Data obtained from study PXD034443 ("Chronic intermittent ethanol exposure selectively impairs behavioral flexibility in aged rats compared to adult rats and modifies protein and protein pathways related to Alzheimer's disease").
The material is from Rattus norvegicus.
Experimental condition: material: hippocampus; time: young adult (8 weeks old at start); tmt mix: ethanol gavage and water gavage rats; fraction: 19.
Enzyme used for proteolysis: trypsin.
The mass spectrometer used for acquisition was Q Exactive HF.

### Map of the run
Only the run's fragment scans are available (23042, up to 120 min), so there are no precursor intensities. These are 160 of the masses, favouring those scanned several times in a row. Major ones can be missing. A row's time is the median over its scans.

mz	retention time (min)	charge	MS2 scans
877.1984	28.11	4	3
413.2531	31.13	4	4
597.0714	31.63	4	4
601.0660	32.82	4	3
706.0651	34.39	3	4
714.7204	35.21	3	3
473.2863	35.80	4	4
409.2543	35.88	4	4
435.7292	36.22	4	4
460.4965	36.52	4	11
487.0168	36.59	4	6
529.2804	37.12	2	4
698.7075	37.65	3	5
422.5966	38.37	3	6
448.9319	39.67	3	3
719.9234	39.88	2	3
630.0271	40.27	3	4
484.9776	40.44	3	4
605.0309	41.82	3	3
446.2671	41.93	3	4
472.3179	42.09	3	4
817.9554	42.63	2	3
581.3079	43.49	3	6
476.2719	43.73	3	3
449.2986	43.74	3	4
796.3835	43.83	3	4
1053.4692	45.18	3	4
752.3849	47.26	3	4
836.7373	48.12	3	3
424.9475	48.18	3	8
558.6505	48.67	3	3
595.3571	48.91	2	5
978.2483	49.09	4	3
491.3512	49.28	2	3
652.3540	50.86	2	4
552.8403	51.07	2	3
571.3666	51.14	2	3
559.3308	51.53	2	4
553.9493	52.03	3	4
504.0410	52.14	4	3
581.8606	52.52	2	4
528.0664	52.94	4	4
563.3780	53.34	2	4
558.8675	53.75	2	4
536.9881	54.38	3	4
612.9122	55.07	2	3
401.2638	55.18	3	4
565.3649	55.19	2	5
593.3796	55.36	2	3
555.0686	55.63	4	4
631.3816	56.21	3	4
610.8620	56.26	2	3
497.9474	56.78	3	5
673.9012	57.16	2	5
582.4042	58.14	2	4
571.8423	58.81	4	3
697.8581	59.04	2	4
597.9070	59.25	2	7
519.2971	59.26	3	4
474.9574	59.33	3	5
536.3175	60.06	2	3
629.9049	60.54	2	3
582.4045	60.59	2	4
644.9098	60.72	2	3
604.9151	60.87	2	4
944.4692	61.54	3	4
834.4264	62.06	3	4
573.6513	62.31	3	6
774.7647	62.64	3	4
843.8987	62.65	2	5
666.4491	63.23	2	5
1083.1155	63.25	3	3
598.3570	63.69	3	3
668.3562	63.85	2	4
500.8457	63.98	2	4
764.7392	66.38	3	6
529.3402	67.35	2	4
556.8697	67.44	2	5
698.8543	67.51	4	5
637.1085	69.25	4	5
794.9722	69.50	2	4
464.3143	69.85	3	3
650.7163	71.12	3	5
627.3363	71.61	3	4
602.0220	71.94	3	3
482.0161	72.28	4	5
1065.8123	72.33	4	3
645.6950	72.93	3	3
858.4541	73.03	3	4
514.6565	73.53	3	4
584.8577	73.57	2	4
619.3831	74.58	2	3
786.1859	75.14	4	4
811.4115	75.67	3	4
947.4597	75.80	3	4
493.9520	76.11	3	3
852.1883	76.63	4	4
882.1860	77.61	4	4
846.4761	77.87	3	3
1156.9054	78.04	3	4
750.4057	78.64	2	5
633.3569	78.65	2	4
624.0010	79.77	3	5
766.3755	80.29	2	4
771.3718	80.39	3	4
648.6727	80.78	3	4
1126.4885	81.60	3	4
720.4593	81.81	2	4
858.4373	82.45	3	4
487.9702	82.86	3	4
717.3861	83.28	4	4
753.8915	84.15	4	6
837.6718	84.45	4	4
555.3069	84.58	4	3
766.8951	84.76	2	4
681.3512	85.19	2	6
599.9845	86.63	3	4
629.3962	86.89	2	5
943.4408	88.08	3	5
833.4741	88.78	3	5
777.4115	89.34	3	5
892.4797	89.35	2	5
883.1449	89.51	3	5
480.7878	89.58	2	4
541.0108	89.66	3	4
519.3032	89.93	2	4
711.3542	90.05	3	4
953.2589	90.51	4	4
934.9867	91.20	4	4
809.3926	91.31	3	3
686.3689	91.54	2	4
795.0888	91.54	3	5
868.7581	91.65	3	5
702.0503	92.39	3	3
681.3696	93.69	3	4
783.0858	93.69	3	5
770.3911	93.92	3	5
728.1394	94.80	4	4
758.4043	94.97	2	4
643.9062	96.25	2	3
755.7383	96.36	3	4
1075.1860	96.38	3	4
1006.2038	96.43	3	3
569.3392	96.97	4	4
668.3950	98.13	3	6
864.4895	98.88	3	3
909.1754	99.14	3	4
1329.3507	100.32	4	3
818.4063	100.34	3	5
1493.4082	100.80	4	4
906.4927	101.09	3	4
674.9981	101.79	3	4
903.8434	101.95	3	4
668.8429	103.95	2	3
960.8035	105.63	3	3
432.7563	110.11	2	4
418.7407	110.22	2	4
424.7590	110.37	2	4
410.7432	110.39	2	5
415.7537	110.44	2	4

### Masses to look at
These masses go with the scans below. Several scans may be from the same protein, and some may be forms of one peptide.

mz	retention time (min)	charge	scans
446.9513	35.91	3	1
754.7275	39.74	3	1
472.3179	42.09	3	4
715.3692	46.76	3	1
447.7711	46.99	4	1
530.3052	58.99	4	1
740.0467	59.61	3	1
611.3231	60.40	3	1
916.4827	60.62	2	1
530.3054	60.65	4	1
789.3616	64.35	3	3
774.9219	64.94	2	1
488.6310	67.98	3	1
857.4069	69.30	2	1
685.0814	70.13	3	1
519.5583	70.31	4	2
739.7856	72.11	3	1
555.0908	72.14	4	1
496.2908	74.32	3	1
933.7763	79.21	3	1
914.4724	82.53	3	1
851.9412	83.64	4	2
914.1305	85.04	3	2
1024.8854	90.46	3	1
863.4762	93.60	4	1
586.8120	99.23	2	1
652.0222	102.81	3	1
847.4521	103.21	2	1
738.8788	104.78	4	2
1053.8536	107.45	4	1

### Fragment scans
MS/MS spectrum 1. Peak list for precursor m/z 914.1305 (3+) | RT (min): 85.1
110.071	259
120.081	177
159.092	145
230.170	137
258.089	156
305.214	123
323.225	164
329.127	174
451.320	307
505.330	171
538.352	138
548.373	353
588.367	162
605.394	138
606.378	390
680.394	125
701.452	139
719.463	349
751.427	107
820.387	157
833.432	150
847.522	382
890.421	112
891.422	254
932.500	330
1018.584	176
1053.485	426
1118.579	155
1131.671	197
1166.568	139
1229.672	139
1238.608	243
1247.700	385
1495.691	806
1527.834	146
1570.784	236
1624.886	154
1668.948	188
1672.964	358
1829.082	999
Assignment: (tmtpro)-TVTLQGNLDPC(cam)ALYASEEEIGR (90%)
From: Uroporphyrinogen decarboxylase (Urod, A0A9K3Y7K6)
Matched peaks: 305.214 is cleaved tag, 329.127 is int. PC(cam)A, 505.330 is b(2), 588.367 is b(3)-H2O, 606.378 is b(3), 701.452 is b(4)-H2O, 719.463 is b(4), 847.522 is b(5), 890.421 is y(8), 1018.584 is b(7), 1053.485 is y(9), 1131.671 is b(8), 1166.568 is y(10), 1229.672 is b(9)-NH3

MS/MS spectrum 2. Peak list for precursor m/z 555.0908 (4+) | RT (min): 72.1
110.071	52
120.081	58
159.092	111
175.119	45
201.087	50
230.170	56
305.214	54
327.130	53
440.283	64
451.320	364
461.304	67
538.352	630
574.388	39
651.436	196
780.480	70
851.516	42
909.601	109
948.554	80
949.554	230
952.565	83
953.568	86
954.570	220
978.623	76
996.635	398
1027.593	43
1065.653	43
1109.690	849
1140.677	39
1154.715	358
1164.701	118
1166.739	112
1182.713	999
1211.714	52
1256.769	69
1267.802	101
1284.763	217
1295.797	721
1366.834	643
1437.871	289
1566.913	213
Assignment: (tmtpro)-K(tmtpro)TASWLAAELSK(tmtpro) (99%)
From: RNA helicase (Ddx19b, A0A8I6GAE6)
Matched peaks: 159.092 is immonium W, 201.087 is int. AE, 305.214 is cleaved tag, 451.320 is y(1), 538.352 is y(2), 651.436 is y(3), 780.480 is y(4), 851.516 is y(5), 909.601 is b(3), 978.623 is b(4)-H2O, 996.635 is b(4), 1154.715 is a(5), 1164.701 is b(5)-H2O, 1182.713 is b(5), 1267.802 is a(6), 1295.797 is b(6), 1366.834 is b(7), 1437.871 is b(8), 1566.913 is b(9)

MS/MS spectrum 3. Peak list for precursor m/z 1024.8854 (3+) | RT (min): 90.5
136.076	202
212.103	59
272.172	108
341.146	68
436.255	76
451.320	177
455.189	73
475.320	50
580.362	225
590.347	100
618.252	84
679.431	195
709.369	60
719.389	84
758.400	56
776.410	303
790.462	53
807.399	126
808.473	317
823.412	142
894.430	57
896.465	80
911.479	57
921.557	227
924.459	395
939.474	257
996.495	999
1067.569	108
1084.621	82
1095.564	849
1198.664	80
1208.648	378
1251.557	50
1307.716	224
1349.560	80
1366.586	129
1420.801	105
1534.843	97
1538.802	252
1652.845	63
Assignment: (tmtpro)-AVDEGYGVIVLNPNENYIEVEK(tmtpro) (99%)
From: ARB2 cotranscriptional regulator A (Arb2a, A0A1W2Q630)
Matched peaks: 136.076 is immonium Y, 212.103 is int. NP, 341.146 is int. PNE, 451.320 is y(1), 455.189 is int. NPNE, 475.320 is b(2), 580.362 is y(2), 590.347 is b(3), 618.252 is int. PNENY, 679.431 is y(3), 719.389 is b(4), 758.400 is b(5)-H2O, 776.410 is b(5), 790.462 is y(4)-H2O, 808.473 is y(4), 911.479 is a(6), 921.557 is y(5), 939.474 is b(6), 996.495 is b(7), 1067.569 is a(8), 1084.621 is y(6), 1095.564 is b(8), 1198.664 is y(7), 1208.648 is b(9), 1307.716 is b(10), 1420.801 is b(11), 1534.843 is b(12), 1538.802 is y(10), 1652.845 is y(11)

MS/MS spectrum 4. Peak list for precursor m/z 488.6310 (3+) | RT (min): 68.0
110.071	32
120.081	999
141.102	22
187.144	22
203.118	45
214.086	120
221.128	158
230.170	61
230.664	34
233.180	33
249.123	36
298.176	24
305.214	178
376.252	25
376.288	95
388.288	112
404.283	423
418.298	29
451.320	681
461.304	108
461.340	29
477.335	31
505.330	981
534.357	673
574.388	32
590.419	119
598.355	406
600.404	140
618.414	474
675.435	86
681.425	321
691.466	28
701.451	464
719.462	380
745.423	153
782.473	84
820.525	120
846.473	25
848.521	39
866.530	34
Assignment: (tmtpro)-VTITFM(ox)K(tmtpro) (99%)
From: Serine/threonine-protein phosphatase 5 (Ppp5c, P53042)
Matched peaks: 120.081 is immonium F, 221.128 is int. TF-CO, 249.123 is int. TF, 305.214 is cleaved tag, 376.288 is a(1), 404.283 is b(1), 451.320 is y(1), 477.335 is a(2), 505.330 is b(2), 534.357 is y(2)-CH4SO, 590.419 is a(3), 598.355 is y(2), 600.404 is b(3)-H2O, 618.414 is b(3), 681.425 is y(3)-CH4SO, 691.466 is a(4), 701.451 is b(4)-H2O, 719.462 is b(4), 745.423 is y(3), 782.473 is y(4)-CH4SO, 846.473 is y(4), 848.521 is b(5)-H2O, 866.530 is b(5)

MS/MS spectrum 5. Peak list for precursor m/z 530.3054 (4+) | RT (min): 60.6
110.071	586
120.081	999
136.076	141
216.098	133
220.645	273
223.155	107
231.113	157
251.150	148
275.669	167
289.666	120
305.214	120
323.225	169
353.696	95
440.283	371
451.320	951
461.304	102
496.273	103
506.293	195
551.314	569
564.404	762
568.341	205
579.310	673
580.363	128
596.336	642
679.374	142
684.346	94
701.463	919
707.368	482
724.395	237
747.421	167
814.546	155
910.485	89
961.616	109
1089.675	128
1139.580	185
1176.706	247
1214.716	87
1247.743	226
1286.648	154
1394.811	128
Assignment: (tmtpro)-QYQFASGAFLHIK(tmtpro) (99%)
From: Programmed cell death 6-interacting protein (Pdcd6ip, Q9QZA2)
Matched peaks: 110.071 is immonium H, 120.081 is immonium F, 136.076 is immonium Y, 216.098 is int. ASG, 223.155 is int. LH-CO, 251.150 is int. LH, 305.214 is cleaved tag, 451.320 is y(1), 564.404 is y(2), 568.341 is a(2), 579.310 is b(2)-NH3, 596.336 is b(2), 701.463 is y(3), 707.368 is b(3)-NH3, 724.395 is b(3), 814.546 is y(4), 961.616 is y(5), 1089.675 is y(7), 1139.580 is b(8)-H2O, 1176.706 is y(8), 1247.743 is y(9), 1286.648 is b(9)-H2O, 1394.811 is y(10)

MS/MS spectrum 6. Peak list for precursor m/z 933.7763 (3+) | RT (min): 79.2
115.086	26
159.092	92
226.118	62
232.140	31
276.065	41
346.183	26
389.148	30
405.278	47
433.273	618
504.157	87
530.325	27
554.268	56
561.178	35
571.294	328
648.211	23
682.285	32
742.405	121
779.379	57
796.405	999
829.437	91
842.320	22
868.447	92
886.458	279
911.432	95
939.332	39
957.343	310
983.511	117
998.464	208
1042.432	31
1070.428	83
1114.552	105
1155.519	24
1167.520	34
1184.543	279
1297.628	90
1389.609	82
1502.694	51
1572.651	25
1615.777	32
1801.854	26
Assignment: (tmtpro)-QPPDSGPMC(cam)DLLWSDPQPQNGR (99%)
From: Serine/threonine-protein phosphatase 5 (Ppp5c, P53042)
Matched peaks: 159.092 is immonium W, 226.118 is int. PQ, 232.140 is y(2), 276.065 is int. C(cam)D, 346.183 is y(3), 389.148 is int. C(cam)DL, 405.278 is a(1), 433.273 is b(1), 504.157 is int. PMC(cam)D, 530.325 is b(2), 554.268 is y(5)-NH3, 571.294 is y(5), 742.405 is b(4), 779.379 is y(7)-NH3, 796.405 is y(7), 829.437 is b(5), 868.447 is b(6)-H2O, 886.458 is b(6), 911.432 is y(8), 983.511 is b(7), 998.464 is y(9), 1114.552 is b(8), 1167.520 is y(10)-NH3, 1184.543 is y(10), 1297.628 is y(11), 1389.609 is b(10), 1502.694 is b(11), 1615.777 is b(12), 1801.854 is b(13)

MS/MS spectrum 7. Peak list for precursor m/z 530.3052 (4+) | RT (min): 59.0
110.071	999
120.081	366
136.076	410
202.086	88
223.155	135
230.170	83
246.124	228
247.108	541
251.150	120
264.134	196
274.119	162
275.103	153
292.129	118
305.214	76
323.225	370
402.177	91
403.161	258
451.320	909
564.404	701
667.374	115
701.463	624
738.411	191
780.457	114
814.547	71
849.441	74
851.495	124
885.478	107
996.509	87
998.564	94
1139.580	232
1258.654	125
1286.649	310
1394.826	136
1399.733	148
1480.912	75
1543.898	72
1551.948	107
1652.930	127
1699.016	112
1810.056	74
Same precursor as scan 5, but 2 min earlier. Shared peaks include scan 5's y(1), y(2), y(3) and y(4).
Assignment: (tmtpro)-QYQFASGAFLHIK(tmtpro) (90%)
From: Programmed cell death 6-interacting protein (Pdcd6ip, Q9QZA2)
Matched peaks: 110.071 is immonium H, 120.081 is immonium F, 136.076 is immonium Y, 223.155 is int. LH-CO, 251.150 is int. LH, 264.134 is int. YQ-CO, 292.129 is int. YQ, 305.214 is cleaved tag, 451.320 is y(1), 564.404 is y(2), 701.463 is y(3), 814.547 is y(4), 1139.580 is b(8)-H2O, 1286.649 is b(9)-H2O, 1399.733 is b(10)-H2O

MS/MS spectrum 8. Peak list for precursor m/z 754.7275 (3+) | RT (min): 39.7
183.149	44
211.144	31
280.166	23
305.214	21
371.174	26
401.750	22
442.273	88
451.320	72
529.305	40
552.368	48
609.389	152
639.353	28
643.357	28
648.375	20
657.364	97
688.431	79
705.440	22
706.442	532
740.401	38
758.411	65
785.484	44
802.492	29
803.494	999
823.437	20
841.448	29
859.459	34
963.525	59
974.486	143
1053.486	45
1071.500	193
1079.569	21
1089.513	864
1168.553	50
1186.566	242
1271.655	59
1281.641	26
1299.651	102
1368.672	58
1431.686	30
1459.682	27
Assignment: (tmtpro)-HSQTTDDPLC(cam)PPGTK(tmtpro) (99%)
From: Collagen type IV alpha 1 chain (Col4a1, F1MA59)
Matched peaks: 183.149 is int. PL-CO, 211.144 is int. PL, 305.214 is cleaved tag, 371.174 is int. PLC(cam), 442.273 is b(1), 451.320 is y(1), 529.305 is b(2), 552.368 is y(2), 609.389 is y(3), 639.353 is b(3)-H2O, 657.364 is b(3), 688.431 is y(4)-H2O, 706.442 is y(4), 740.401 is b(4)-H2O, 758.411 is b(4), 785.484 is y(5)-H2O, 803.494 is y(5), 841.448 is b(5)-H2O, 859.459 is b(5), 963.525 is y(6), 974.486 is b(6), 1071.500 is b(7)-H2O, 1089.513 is b(7), 1168.553 is b(8)-H2O, 1186.566 is b(8), 1271.655 is y(9)-NH3, 1281.641 is b(9)-H2O, 1299.651 is b(9), 1431.686 is a(10), 1459.682 is b(10)

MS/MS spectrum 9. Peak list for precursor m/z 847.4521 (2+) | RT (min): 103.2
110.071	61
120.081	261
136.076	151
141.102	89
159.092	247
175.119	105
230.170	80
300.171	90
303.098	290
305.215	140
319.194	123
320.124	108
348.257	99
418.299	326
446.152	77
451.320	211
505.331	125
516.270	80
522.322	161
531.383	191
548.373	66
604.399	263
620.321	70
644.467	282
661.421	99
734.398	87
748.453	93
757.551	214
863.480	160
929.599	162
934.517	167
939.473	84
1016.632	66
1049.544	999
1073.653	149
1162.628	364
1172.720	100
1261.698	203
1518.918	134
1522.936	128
Assignment: (tmtpro)-ISVGSDADLVIWD (99%)
From: Dihydropyrimidinase-related protein 2 (Dpysl2, P47942)
Matched peaks: 159.092 is immonium W, 300.171 is int. IW, 305.215 is cleaved tag, 320.124 is y(2), 418.299 is b(1), 505.331 is b(2), 604.399 is b(3), 661.421 is b(4), 748.453 is b(5), 863.480 is b(6), 934.517 is b(7), 1049.544 is b(8), 1162.628 is b(9), 1261.698 is b(10)

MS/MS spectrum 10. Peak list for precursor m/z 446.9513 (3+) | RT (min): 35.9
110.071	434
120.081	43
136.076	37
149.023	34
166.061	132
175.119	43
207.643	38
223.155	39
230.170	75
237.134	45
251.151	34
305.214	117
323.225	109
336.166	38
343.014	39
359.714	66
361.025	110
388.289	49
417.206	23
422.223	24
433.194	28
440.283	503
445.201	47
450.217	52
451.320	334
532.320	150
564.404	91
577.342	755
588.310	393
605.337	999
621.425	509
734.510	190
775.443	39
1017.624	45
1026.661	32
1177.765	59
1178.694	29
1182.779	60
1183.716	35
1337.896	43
Assignment: (tmtpro)-GWGLVAK(tmtpro) (70%) / something unlisted (30%)
From: Nuclear receptor binding SET domain protein 2 (Nsd2, D4A9J4), if the peptide is right
Matched peaks: 305.214 is cleaved tag, 451.320 is y(1), 577.342 is a(3), 605.337 is b(3), 621.425 is y(3), 734.510 is y(4)

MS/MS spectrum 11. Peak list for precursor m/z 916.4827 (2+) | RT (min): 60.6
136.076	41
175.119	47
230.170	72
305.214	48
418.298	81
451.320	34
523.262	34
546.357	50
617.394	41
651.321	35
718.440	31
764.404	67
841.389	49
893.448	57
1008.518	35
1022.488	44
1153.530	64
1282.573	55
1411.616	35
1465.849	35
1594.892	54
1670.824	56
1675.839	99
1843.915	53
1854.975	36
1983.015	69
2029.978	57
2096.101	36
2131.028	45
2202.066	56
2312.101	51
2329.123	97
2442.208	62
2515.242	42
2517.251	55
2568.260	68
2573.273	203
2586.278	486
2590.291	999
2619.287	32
Assignment: (tmtpro)-DFLGSPEDSEK(tmtpro) (60%) / something unlisted (40%)
From: Lethal(2) giant larvae protein homolog 1 (Llgl1, G3V6I1), if the peptide is right
Matched peaks: 305.214 is cleaved tag, 451.320 is y(1), 764.404 is y(4)-H2O, 893.448 is y(5)-H2O, 1008.518 is y(6)

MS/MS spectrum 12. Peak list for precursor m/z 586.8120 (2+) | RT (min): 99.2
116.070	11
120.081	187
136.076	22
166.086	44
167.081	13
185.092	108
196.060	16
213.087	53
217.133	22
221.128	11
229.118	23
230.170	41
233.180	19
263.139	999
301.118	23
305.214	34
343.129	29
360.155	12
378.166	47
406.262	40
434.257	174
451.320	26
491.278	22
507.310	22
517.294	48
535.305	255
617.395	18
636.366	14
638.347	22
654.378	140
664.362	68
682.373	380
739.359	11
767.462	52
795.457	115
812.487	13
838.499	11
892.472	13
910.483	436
Assignment: (tmtpro)-ETFLDPF (99%)
From: Receptor-type tyrosine-protein phosphatase gamma (Ptprg, F1LP13)
Matched peaks: 120.081 is immonium F, 166.086 is y(1), 185.092 is int. DP-CO, 213.087 is int. DP, 229.118 is int. LD, 263.139 is y(2), 305.214 is cleaved tag, 360.155 is y(3)-H2O, 378.166 is y(3), 406.262 is a(1), 434.257 is b(1), 507.310 is a(2), 517.294 is b(2)-H2O, 535.305 is b(2), 654.378 is a(3), 664.362 is b(3)-H2O, 682.373 is b(3), 739.359 is y(6), 767.462 is a(4), 795.457 is b(4), 892.472 is b(5)-H2O, 910.483 is b(5)

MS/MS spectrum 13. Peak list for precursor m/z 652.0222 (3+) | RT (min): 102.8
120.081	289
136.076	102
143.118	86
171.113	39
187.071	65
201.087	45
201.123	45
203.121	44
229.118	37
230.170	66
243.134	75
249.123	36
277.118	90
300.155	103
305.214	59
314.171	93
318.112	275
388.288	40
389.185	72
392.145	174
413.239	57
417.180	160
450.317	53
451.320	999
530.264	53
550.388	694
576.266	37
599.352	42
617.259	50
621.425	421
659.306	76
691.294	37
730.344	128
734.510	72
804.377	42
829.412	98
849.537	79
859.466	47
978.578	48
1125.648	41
Assignment: ADMVIEAVFEDLAVK(tmtpro) (99%)
From: Trifunctional enzyme subunit alpha, mitochondrial (Hadha, Q64428)
Matched peaks: 120.081 is immonium F, 143.118 is int. AV-CO, 171.113 is int. AV, 187.071 is b(2), 201.087 is int. EA, 201.123 is int. DL-CO, 229.118 is int. DL, 243.134 is int. IE, 249.123 is int. FE-CO, 277.118 is int. FE, 300.155 is int. EAV, 305.214 is cleaved tag, 314.171 is int. IEA, 318.112 is b(3), 389.185 is a(4), 392.145 is int. FED, 413.239 is int. VIEA, 417.180 is b(4), 451.320 is y(1), 530.264 is b(5), 550.388 is y(2), 621.425 is y(3), 659.306 is b(6), 730.344 is b(7), 734.510 is y(4), 829.412 is b(8), 849.537 is y(5), 978.578 is y(6), 1125.648 is y(7)

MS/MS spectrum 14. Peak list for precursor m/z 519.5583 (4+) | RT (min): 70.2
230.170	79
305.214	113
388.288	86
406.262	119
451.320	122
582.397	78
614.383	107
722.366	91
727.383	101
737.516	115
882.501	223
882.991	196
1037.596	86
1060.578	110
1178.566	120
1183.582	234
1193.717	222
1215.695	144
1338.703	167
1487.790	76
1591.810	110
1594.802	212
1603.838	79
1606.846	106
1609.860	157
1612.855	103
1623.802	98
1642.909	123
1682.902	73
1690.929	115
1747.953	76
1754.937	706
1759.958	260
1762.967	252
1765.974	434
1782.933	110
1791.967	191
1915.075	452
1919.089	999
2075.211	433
Assignment: (tmtpro)-K(tmtpro)PFPDFVYK(tmtpro) with a sodium ion in place of a proton (+21.982 Da) (unlocalised) (40%) / something unlisted (60%)
From: Dihydropyrimidinase-related protein 2 (Dpysl2, P47942), if the peptide is right
Matched peaks: 305.214 is cleaved tag, 451.320 is y(1), 614.383 is y(2), 737.516 is b(1), 1215.695 is b(5), 1338.703 is y(8), 2075.211 is precursor

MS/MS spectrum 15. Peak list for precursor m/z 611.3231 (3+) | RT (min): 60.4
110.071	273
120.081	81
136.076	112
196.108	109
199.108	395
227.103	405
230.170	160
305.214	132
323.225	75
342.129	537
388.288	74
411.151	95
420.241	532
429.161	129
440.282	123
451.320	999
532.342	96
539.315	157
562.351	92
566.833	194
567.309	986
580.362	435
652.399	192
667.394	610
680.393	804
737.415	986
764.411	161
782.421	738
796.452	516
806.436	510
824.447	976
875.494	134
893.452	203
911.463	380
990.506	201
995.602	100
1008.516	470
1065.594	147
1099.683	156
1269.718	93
Assignment: (tmtpro)-DFLGSPEDSEK(tmtpro) (99%)
From: Lethal(2) giant larvae protein homolog 1 (Llgl1, G3V6I1)
Matched peaks: 120.081 is immonium F, 199.108 is int. PE-CO, 227.103 is int. PE, 305.214 is cleaved tag, 342.129 is int. PED, 420.241 is b(1), 429.161 is int. SPED, 451.320 is y(1), 539.315 is a(2), 562.351 is y(2)-H2O, 567.309 is b(2), 580.362 is y(2), 652.399 is a(3), 667.394 is y(3), 680.393 is b(3), 737.415 is b(4), 764.411 is y(4)-H2O, 782.421 is y(4), 796.452 is a(5), 806.436 is b(5)-H2O, 824.447 is b(5), 893.452 is y(5)-H2O, 911.463 is y(5), 990.506 is y(6)-H2O, 1008.516 is y(6)

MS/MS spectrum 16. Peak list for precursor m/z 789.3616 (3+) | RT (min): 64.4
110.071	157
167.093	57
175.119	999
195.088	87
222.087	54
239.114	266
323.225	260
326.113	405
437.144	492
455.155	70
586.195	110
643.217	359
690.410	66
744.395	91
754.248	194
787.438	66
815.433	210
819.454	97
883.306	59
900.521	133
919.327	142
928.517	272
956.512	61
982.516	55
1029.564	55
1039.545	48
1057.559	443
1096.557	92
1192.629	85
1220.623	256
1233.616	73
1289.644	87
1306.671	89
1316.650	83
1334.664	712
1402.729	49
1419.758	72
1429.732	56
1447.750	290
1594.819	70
Assignment: (tmtpro)-THNSALEYNIFEGMEC(triox)R (90%)
From: Dihydropyrimidinase-related protein 2 (Dpysl2, P47942)
Matched peaks: 110.071 is immonium H, 175.119 is y(1), 326.113 is y(2), 437.144 is y(3)-H2O, 455.155 is y(3), 586.195 is y(4), 643.217 is y(5), 744.395 is b(4), 754.248 is y(6)-H2O, 787.438 is a(5), 815.433 is b(5), 900.521 is a(6), 919.327 is y(7), 928.517 is b(6), 1029.564 is a(7), 1039.545 is b(7)-H2O, 1057.559 is b(7), 1192.629 is a(8), 1220.623 is b(8), 1306.671 is a(9), 1316.650 is b(9)-H2O, 1334.664 is b(9), 1419.758 is a(10), 1429.732 is b(10)-H2O, 1447.750 is b(10), 1594.819 is b(11)

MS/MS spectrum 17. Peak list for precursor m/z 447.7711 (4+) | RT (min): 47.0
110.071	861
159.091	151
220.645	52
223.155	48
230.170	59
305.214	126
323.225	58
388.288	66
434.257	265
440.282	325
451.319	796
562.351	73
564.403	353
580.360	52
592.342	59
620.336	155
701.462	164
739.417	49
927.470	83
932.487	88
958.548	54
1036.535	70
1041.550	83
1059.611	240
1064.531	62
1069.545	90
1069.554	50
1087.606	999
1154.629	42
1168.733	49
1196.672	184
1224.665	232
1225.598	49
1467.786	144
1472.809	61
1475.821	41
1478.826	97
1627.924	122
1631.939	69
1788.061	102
Assignment: no confident match

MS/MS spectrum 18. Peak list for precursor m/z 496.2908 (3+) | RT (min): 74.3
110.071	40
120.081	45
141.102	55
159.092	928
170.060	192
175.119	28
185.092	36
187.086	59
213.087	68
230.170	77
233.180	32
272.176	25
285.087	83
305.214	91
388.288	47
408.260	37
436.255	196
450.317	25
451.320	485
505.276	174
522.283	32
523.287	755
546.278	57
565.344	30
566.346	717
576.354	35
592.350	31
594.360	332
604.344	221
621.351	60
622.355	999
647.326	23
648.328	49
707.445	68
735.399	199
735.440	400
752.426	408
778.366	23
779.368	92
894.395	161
Assignment: (tmtpro)-MSVIWDK(tmtpro) (99%)
From: Dihydropyrimidinase-related protein 2 (Dpysl2, P47942) (or a close relative)
Matched peaks: 159.092 is immonium W, 305.214 is cleaved tag, 408.260 is a(1), 436.255 is b(1), 451.320 is y(1), 505.276 is b(2)-H2O, 523.287 is b(2), 566.346 is y(2), 594.360 is a(3), 604.344 is b(3)-H2O, 622.355 is b(3), 707.445 is a(4), 735.399 is y(3)-NH3, 735.440 is b(4), 752.426 is y(3)

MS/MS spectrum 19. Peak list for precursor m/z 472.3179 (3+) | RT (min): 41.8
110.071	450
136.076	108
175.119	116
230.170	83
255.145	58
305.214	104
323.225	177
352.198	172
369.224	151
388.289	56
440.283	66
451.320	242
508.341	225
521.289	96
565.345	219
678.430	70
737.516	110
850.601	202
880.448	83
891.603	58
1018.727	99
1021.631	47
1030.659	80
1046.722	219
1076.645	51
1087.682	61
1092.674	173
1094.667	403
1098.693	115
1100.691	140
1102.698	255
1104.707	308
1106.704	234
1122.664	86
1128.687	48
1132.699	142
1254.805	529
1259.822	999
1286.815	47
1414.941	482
Assignment: (tmtpro)-K(tmtpro)IPVPPR (98%)
From: Eukaryotic translation initiation factor 2 subunit 3, X-linked (Eif2s3, P81795)
Matched peaks: 175.119 is y(1), 255.145 is y(2)-NH3, 305.214 is cleaved tag, 352.198 is y(3)-NH3, 369.224 is y(3), 565.345 is y(5), 678.430 is y(6), 737.516 is b(1), 850.601 is b(2), 1018.727 is a(4), 1046.722 is b(4), 1414.941 is precursor

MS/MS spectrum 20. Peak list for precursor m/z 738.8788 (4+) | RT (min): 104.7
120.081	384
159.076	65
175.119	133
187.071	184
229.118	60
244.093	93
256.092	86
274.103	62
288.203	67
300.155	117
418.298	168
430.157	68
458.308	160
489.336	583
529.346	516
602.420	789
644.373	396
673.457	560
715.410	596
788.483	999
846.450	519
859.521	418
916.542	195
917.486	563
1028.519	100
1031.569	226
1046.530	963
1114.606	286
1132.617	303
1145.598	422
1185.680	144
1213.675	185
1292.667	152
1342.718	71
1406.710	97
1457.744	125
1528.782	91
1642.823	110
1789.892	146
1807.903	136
Assignment: (tmtpro)-LALADAGDTVEDANFVEAMADAGILR (99%)
From: Leucine--tRNA ligase, cytoplasmic (Lars1, Q5PPJ6)
Matched peaks: 120.081 is immonium F, 159.076 is int. AD-CO, 175.119 is y(1), 187.071 is int. AD, 229.118 is int. VE, 244.093 is int. DAG, 256.092 is int. GDT-H2O, 274.103 is int. GDT, 288.203 is y(2), 300.155 is int. LAD, 418.298 is b(1), 430.157 is int. EDAN, 458.308 is y(4), 489.336 is b(2), 529.346 is y(5), 602.420 is b(3), 644.373 is y(6), 673.457 is b(4), 715.410 is y(7), 788.483 is b(5), 846.450 is y(8), 859.521 is b(6), 916.542 is b(7), 917.486 is y(9), 1028.519 is y(10)-H2O, 1031.569 is b(8), 1046.530 is y(10), 1114.606 is b(9)-H2O, 1132.617 is b(9), 1145.598 is y(11), 1213.675 is b(10)-H2O, 1292.667 is y(12), 1342.718 is b(11)-H2O, 1406.710 is y(13), 1457.744 is b(12)-H2O, 1528.782 is b(13)-H2O, 1642.823 is b(14)-H2O, 1789.892 is b(15)-H2O, 1807.903 is b(15)

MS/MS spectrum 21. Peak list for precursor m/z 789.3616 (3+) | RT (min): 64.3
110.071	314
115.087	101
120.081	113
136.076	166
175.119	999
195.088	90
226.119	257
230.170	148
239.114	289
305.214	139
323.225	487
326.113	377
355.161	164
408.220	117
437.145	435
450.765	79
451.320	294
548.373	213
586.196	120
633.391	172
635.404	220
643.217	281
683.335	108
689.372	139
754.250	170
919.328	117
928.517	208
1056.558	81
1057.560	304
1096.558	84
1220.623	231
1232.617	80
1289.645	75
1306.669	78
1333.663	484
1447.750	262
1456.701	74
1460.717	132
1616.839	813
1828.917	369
Same precursor as scan 16 and at about the same time. Recurring here: scan 16's b(7), b(8), b(10), y(1), y(2), y(4), y(5) and y(7).
Assignment: (tmtpro)-THNSALEYNIFEGMEC(triox)R (90%)
From: Dihydropyrimidinase-related protein 2 (Dpysl2, P47942)
Matched peaks: 110.071 is immonium H, 120.081 is immonium F, 136.076 is immonium Y, 175.119 is y(1), 305.214 is cleaved tag, 326.113 is y(2), 408.220 is b(5) 2+, 437.145 is y(3)-H2O, 586.196 is y(4), 643.217 is y(5), 754.250 is y(6)-H2O, 919.328 is y(7), 928.517 is b(6), 1057.560 is b(7), 1220.623 is b(8), 1447.750 is b(10)

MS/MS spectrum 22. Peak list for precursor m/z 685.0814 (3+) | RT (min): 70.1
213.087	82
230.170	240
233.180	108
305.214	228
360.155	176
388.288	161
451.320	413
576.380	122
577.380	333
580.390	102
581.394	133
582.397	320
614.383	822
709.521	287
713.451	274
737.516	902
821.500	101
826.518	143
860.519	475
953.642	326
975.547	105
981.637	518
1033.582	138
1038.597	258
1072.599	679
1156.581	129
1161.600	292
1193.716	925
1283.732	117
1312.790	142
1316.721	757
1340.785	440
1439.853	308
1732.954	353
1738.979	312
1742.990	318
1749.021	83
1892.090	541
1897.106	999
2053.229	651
Assignment: (tmtpro)-K(tmtpro)PFPDFVYK(tmtpro) (99%)
From: Dihydropyrimidinase-related protein 2 (Dpysl2, P47942)
Matched peaks: 213.087 is int. PD, 305.214 is cleaved tag, 360.155 is int. FPD, 451.320 is y(1), 614.383 is y(2), 709.521 is a(1), 713.451 is y(3), 737.516 is b(1), 860.519 is y(4), 953.642 is a(3), 975.547 is y(5), 981.637 is b(3), 1072.599 is y(6), 1193.716 is b(5), 1312.790 is a(6), 1316.721 is y(8), 1340.785 is b(6), 1439.853 is b(7), 2053.229 is precursor

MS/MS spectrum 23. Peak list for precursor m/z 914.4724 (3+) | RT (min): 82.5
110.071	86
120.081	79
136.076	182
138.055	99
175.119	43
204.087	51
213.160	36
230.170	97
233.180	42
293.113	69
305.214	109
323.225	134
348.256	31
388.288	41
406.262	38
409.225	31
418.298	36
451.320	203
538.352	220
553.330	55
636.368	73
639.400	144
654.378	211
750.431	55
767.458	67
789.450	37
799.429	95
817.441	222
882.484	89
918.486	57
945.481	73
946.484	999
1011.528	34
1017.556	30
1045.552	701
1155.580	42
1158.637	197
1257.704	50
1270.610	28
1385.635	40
Assignment: (tmtpro)-TFTYEVIVVDDGSEDQTSK(tmtpro) (99%)
From: Dolichyl-phosphate beta-glucosyltransferase (Alg5, A6JVD5)
Matched peaks: 120.081 is immonium F, 136.076 is immonium Y, 213.160 is int. VI, 293.113 is int. YE, 305.214 is cleaved tag, 406.262 is b(1), 451.320 is y(1), 538.352 is y(2), 553.330 is b(2), 636.368 is b(3)-H2O, 639.400 is y(3), 654.378 is b(3), 750.431 is y(4)-NH3, 767.458 is y(4), 789.450 is a(4), 799.429 is b(4)-H2O, 817.441 is b(4), 882.484 is y(5), 918.486 is a(5), 946.484 is b(5), 1011.528 is y(6), 1017.556 is a(6), 1045.552 is b(6), 1155.580 is y(8), 1158.637 is b(7), 1257.704 is b(8), 1270.610 is y(9), 1385.635 is y(10)

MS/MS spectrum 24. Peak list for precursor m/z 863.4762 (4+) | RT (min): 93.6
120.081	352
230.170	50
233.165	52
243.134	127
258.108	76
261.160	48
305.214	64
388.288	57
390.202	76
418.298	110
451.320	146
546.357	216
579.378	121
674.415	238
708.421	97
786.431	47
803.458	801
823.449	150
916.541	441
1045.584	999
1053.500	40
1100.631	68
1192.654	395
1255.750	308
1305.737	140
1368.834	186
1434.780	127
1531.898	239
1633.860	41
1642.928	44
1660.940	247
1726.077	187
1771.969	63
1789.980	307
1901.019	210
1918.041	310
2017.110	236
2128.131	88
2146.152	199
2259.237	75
Assignment: (tmtpro)-LQQELEFLEVQEEYIK(tmtpro)DEQK(tmtpro) (99%)
From: 26S proteasome regulatory subunit 6B (Psmc4, Q63570)
Matched peaks: 120.081 is immonium F, 233.165 is int. FL-CO, 243.134 is int. EL, 258.108 is int. QE, 261.160 is int. FL, 305.214 is cleaved tag, 390.202 is int. LEF, 418.298 is b(1), 451.320 is y(1), 546.357 is b(2), 579.378 is y(2), 674.415 is b(3), 708.421 is y(3), 786.431 is b(4)-NH3, 803.458 is b(4), 823.449 is y(4), 916.541 is b(5), 1045.584 is b(6), 1192.654 is b(7), 1255.750 is y(5), 1305.737 is b(8), 1368.834 is y(6), 1434.780 is b(9), 1531.898 is y(7), 1642.928 is y(8)-H2O, 1660.940 is y(8), 1771.969 is y(9)-H2O, 1789.980 is y(9), 1901.019 is y(10)-NH3, 1918.041 is y(10), 2017.110 is y(11), 2128.131 is y(12)-H2O, 2146.152 is y(12), 2259.237 is y(13)

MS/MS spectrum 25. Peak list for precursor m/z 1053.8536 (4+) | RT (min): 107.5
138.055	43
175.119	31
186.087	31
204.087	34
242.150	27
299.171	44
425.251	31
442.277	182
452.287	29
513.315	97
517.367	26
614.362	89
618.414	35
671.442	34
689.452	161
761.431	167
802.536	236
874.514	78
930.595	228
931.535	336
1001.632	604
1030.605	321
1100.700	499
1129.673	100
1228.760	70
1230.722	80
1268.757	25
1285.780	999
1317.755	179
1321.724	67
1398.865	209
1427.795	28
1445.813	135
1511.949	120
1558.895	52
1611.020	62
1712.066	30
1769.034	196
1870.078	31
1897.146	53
Assignment: (tmtpro)-VLTALQAVQGLLVTQGGSSSQTPLLQSTVVGLFTAPGLR (99%)
From: Angiotensinogen (Agt, P01015)
Matched peaks: 175.119 is y(1), 186.087 is int. QG, 242.150 is int. LQ, 299.171 is y(6)-NH3 2+, 425.251 is y(4)-NH3, 442.277 is y(4), 452.287 is int. PLLQ, 513.315 is y(5), 517.367 is b(2), 614.362 is y(6), 618.414 is b(3), 671.442 is b(4)-H2O, 689.452 is b(4), 761.431 is y(7), 802.536 is b(5), 874.514 is y(8), 930.595 is b(6), 931.535 is y(9), 1001.632 is b(7), 1030.605 is y(10), 1100.700 is b(8), 1129.673 is y(11), 1228.760 is b(9), 1230.722 is y(12), 1268.757 is b(10)-NH3, 1285.780 is b(10), 1317.755 is y(13), 1398.865 is b(11), 1427.795 is y(14)-H2O, 1445.813 is y(14), 1511.949 is b(12), 1558.895 is y(15), 1611.020 is b(13), 1712.066 is b(14), 1769.034 is y(17), 1870.078 is y(18), 1897.146 is b(16)

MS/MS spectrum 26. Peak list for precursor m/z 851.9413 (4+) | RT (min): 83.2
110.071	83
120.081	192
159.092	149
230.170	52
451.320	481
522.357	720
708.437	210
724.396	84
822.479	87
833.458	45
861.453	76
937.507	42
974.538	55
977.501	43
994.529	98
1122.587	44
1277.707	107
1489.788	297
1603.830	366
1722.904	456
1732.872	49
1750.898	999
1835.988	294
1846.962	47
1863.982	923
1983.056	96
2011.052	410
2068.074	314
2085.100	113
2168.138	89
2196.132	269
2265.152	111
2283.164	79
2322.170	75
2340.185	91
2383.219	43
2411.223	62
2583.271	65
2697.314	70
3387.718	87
Assignment: no reliable match

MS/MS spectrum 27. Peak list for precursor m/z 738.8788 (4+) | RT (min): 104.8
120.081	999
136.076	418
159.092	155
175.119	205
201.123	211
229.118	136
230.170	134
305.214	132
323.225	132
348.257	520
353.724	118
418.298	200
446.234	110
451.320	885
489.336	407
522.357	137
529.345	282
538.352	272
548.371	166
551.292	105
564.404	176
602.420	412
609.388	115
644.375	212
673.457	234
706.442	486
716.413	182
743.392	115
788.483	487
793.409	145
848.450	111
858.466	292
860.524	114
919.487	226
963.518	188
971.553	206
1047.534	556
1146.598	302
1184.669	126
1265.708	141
Same precursor as scan 20 and at about the same time. Shared peaks include that scan's b(1), b(2), b(3), b(4), b(5), y(1), y(5) and y(6).
Assignment: (tmtpro)-LALADAGDTVEDANFVEAMADAGILR (90%)
From: Leucine--tRNA ligase, cytoplasmic (Lars1, Q5PPJ6)
Matched peaks: 120.081 is immonium F, 175.119 is y(1), 305.214 is cleaved tag, 418.298 is b(1), 489.336 is b(2), 529.345 is y(5), 602.420 is b(3), 644.375 is y(6), 673.457 is b(4), 788.483 is b(5)

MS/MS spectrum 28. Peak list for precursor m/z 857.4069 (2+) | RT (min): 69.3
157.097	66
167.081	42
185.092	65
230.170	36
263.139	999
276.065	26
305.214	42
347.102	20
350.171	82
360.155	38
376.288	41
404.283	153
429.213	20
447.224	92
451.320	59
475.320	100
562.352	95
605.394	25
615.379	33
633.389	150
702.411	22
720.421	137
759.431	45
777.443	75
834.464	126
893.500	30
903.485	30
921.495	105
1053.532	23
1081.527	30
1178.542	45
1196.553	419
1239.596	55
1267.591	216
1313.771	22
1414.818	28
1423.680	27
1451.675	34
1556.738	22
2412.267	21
Assignment: (tmtpro)-VASASGGSC(cam)DAPSPF (99%)
From: Drebrin (Dbn1, Q07266)
Matched peaks: 157.097 is int. PS-CO, 167.081 is int. PS-H2O, 185.092 is int. PS, 263.139 is y(2), 276.065 is int. C(cam)D, 305.214 is cleaved tag, 347.102 is int. C(cam)DA, 350.171 is y(3), 376.288 is a(1), 404.283 is b(1), 429.213 is y(4)-H2O, 447.224 is y(4), 475.320 is b(2), 562.352 is b(3), 605.394 is a(4), 615.379 is b(4)-H2O, 633.389 is b(4), 702.411 is b(5)-H2O, 720.421 is b(5), 759.431 is b(6)-H2O, 777.443 is b(6), 834.464 is b(7), 893.500 is a(8), 903.485 is b(8)-H2O, 921.495 is b(8), 1053.532 is a(9), 1081.527 is b(9), 1178.542 is b(10)-H2O, 1196.553 is b(10), 1239.596 is a(11), 1267.591 is b(11), 1423.680 is a(13), 1451.675 is b(13)

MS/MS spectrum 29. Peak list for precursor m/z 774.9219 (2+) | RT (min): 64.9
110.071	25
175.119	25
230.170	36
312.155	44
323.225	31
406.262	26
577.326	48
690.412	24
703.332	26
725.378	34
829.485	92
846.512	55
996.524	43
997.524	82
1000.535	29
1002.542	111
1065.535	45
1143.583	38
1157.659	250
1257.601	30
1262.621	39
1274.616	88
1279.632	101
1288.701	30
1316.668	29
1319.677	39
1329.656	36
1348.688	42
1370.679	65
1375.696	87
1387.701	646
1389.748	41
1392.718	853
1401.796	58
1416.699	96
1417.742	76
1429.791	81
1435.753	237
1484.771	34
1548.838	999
Assignment: (tmtpro)-TGNIRPVDMEI (90%)
From: Growth arrest-specific protein 7 (Gas7, O55148)
Matched peaks: 406.262 is b(1), 577.326 is b(3), 690.412 is b(4), 703.332 is y(6), 829.485 is b(5)-NH3, 846.512 is b(5), 1143.583 is y(10), 1157.659 is b(8), 1288.701 is b(9), 1389.748 is a(10), 1417.742 is b(10), 1548.838 is precursor

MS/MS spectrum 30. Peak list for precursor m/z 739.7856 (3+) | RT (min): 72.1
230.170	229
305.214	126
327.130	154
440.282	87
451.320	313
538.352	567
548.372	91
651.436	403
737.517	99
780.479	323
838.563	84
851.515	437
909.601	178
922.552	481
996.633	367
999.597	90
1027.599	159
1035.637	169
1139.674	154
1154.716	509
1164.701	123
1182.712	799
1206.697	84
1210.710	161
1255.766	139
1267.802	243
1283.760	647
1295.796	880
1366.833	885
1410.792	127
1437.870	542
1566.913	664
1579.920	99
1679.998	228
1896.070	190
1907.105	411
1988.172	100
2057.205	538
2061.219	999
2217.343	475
The same neutral mass as scan 2, in a different charge state and at about the same time. Shared peaks include scan 2's b(7), b(8), b(9), y(1), y(2), y(3), y(4) and y(5).
Assignment: (tmtpro)-K(tmtpro)TASWLAAELSK(tmtpro) (99%)
From: RNA helicase (Ddx19b, A0A8I6GAE6)
Matched peaks: 305.214 is cleaved tag, 451.320 is y(1), 538.352 is y(2), 651.436 is y(3), 737.517 is b(1), 780.479 is y(4), 838.563 is b(2), 851.515 is y(5), 909.601 is b(3), 922.552 is y(6), 996.633 is b(4), 1035.637 is y(7), 1154.716 is a(5), 1164.701 is b(5)-H2O, 1182.712 is b(5), 1267.802 is a(6), 1295.796 is b(6), 1366.833 is b(7), 1437.870 is b(8), 1566.913 is b(9), 1679.998 is b(10), 2217.343 is precursor

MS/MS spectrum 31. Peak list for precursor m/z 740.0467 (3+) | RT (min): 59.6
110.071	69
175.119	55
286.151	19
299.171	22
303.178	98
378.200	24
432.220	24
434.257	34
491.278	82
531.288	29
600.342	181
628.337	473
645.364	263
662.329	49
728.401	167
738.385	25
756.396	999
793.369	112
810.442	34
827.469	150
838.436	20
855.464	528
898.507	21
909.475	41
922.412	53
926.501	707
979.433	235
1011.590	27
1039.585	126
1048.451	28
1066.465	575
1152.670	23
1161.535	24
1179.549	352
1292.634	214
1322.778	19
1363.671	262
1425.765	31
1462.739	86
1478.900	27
Assignment: (tmtpro)-EGHQVALLSGEMMVEQR (99%)
From: RNA helicase (Ddx19b, A0A8I6GAE6)
Matched peaks: 110.071 is immonium H, 175.119 is y(1), 286.151 is y(2)-NH3, 299.171 is int. QVA, 303.178 is y(2), 432.220 is y(3), 434.257 is b(1), 491.278 is b(2), 531.288 is y(4), 600.342 is a(3), 628.337 is b(3), 662.329 is y(5), 728.401 is a(4), 738.385 is b(4)-H2O, 756.396 is b(4), 793.369 is y(6), 827.469 is a(5), 838.436 is b(5)-NH3, 855.464 is b(5), 898.507 is a(6), 909.475 is b(6)-NH3, 922.412 is y(7), 926.501 is b(6), 979.433 is y(8), 1011.590 is a(7), 1039.585 is b(7), 1048.451 is y(9)-H2O, 1066.465 is y(9), 1152.670 is b(8), 1161.535 is y(10)-H2O, 1179.549 is y(10), 1292.634 is y(11), 1363.671 is y(12), 1425.765 is b(11), 1462.739 is y(13)

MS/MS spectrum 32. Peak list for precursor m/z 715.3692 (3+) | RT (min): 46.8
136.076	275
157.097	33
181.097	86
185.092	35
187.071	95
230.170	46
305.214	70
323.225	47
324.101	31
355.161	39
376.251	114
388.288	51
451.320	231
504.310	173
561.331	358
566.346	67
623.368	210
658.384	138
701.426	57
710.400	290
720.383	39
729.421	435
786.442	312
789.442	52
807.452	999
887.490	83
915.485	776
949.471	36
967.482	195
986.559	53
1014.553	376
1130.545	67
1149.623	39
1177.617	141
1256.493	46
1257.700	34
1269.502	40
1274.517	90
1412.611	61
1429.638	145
Assignment: (tmtpro)-AQGPAGEVYC(cam)PSGDK(tmtpro) (99%)
From: Interferon regulatory factor 2 binding protein 1 (Irf2bp1, D4AAZ8)
Matched peaks: 136.076 is immonium Y, 157.097 is int. PS-CO, 185.092 is int. PS, 187.071 is int. GE, 305.214 is cleaved tag, 324.101 is int. YC(cam), 355.161 is int. PAGE, 376.251 is b(1), 451.320 is y(1), 504.310 is b(2), 561.331 is b(3), 566.346 is y(2), 623.368 is y(3), 658.384 is b(4), 701.426 is a(5), 710.400 is y(4), 729.421 is b(5), 786.442 is b(6), 789.442 is y(5)-H2O, 807.452 is y(5), 887.490 is a(7), 915.485 is b(7), 949.471 is y(6)-H2O, 967.482 is y(6), 986.559 is a(8), 1014.553 is b(8), 1130.545 is y(7), 1149.623 is a(9), 1177.617 is b(9)

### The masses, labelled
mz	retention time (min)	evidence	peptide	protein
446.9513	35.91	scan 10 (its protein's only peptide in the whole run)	(tmtpro)-GWGLVAK(tmtpro) (uncertain)	Nsd2, if the peptide is right (rests on one peptide)
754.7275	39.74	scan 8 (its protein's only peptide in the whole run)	(tmtpro)-HSQTTDDPLC(cam)PPGTK(tmtpro)	Col4a1 (rests on one peptide)
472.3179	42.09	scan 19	(tmtpro)-K(tmtpro)IPVPPR	Eif2s3
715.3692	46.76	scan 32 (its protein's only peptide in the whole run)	(tmtpro)-AQGPAGEVYC(cam)PSGDK(tmtpro)	Irf2bp1 (rests on one peptide)
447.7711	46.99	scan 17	unlabelled	-
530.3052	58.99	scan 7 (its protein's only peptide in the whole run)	(tmtpro)-QYQFASGAFLHIK(tmtpro)	Pdcd6ip (rests on one peptide)
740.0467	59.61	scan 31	(tmtpro)-EGHQVALLSGEMMVEQR	Ddx19b
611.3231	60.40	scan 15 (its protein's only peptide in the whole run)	(tmtpro)-DFLGSPEDSEK(tmtpro)	Llgl1 (rests on one peptide)
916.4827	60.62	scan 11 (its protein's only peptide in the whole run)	(tmtpro)-DFLGSPEDSEK(tmtpro) (uncertain)	Llgl1, if the peptide is right (rests on one peptide)
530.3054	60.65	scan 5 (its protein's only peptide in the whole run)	(tmtpro)-QYQFASGAFLHIK(tmtpro)	Pdcd6ip (rests on one peptide)
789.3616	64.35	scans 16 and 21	(tmtpro)-THNSALEYNIFEGMEC(triox)R	Dpysl2
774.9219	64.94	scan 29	(tmtpro)-TGNIRPVDMEI	Gas7
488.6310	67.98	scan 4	(tmtpro)-VTITFM(ox)K(tmtpro)	Ppp5c
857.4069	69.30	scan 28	(tmtpro)-VASASGGSC(cam)DAPSPF	Dbn1
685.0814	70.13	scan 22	(tmtpro)-K(tmtpro)PFPDFVYK(tmtpro)	Dpysl2
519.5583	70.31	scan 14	(tmtpro)-K(tmtpro)PFPDFVYK(tmtpro) with a sodium ion in place of a proton (+21.982 Da) (unlocalised) (only a guess)	Dpysl2, if the peptide is right
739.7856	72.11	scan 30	(tmtpro)-K(tmtpro)TASWLAAELSK(tmtpro)	Ddx19b
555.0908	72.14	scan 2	(tmtpro)-K(tmtpro)TASWLAAELSK(tmtpro)	Ddx19b
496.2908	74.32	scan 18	(tmtpro)-MSVIWDK(tmtpro)	Dpysl2 (or a close relative)
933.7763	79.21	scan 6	(tmtpro)-QPPDSGPMC(cam)DLLWSDPQPQNGR	Ppp5c
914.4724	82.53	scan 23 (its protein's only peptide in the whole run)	(tmtpro)-TFTYEVIVVDDGSEDQTSK(tmtpro)	Alg5 (rests on one peptide)
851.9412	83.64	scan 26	unlabelled	-
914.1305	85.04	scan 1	(tmtpro)-TVTLQGNLDPC(cam)ALYASEEEIGR	Urod
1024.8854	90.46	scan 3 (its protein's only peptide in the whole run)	(tmtpro)-AVDEGYGVIVLNPNENYIEVEK(tmtpro)	Arb2a (rests on one peptide)
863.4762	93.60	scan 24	(tmtpro)-LQQELEFLEVQEEYIK(tmtpro)DEQK(tmtpro)	Psmc4
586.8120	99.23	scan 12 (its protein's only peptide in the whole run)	(tmtpro)-ETFLDPF	Ptprg (rests on one peptide)
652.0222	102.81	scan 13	ADMVIEAVFEDLAVK(tmtpro)	Hadha
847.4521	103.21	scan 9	(tmtpro)-ISVGSDADLVIWD	Dpysl2
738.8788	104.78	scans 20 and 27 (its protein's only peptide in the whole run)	(tmtpro)-LALADAGDTVEDANFVEAMADAGILR	Lars1 (rests on one peptide)
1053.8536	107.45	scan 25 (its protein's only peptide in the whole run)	(tmtpro)-VLTALQAVQGLLVTQGGSSSQTPLLQSTVVGLFTAPGLR	Agt (rests on one peptide)

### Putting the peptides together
- Scans 2, 30 and 31: 2 peptides of RNA helicase (Ddx19b, A0A8I6GAE6). These scans cover residues 357-385 of its 492 residues.
- Scans 4 and 6: 2 peptides of Serine/threonine-protein phosphatase 5 (Ppp5c, P53042). These scans cover residues 186-192 and 374-395 of its 499 residues.
- Scans 9, 16, 18, 21 and 22: 4 peptides of Dihydropyrimidinase-related protein 2 (Dpysl2, P47942). These scans cover residues 362-368, 401-413, 424-440 and 472-480 of its 572 residues. 1 of the peptides could also come from a close relative. Scan 14 may belong here too.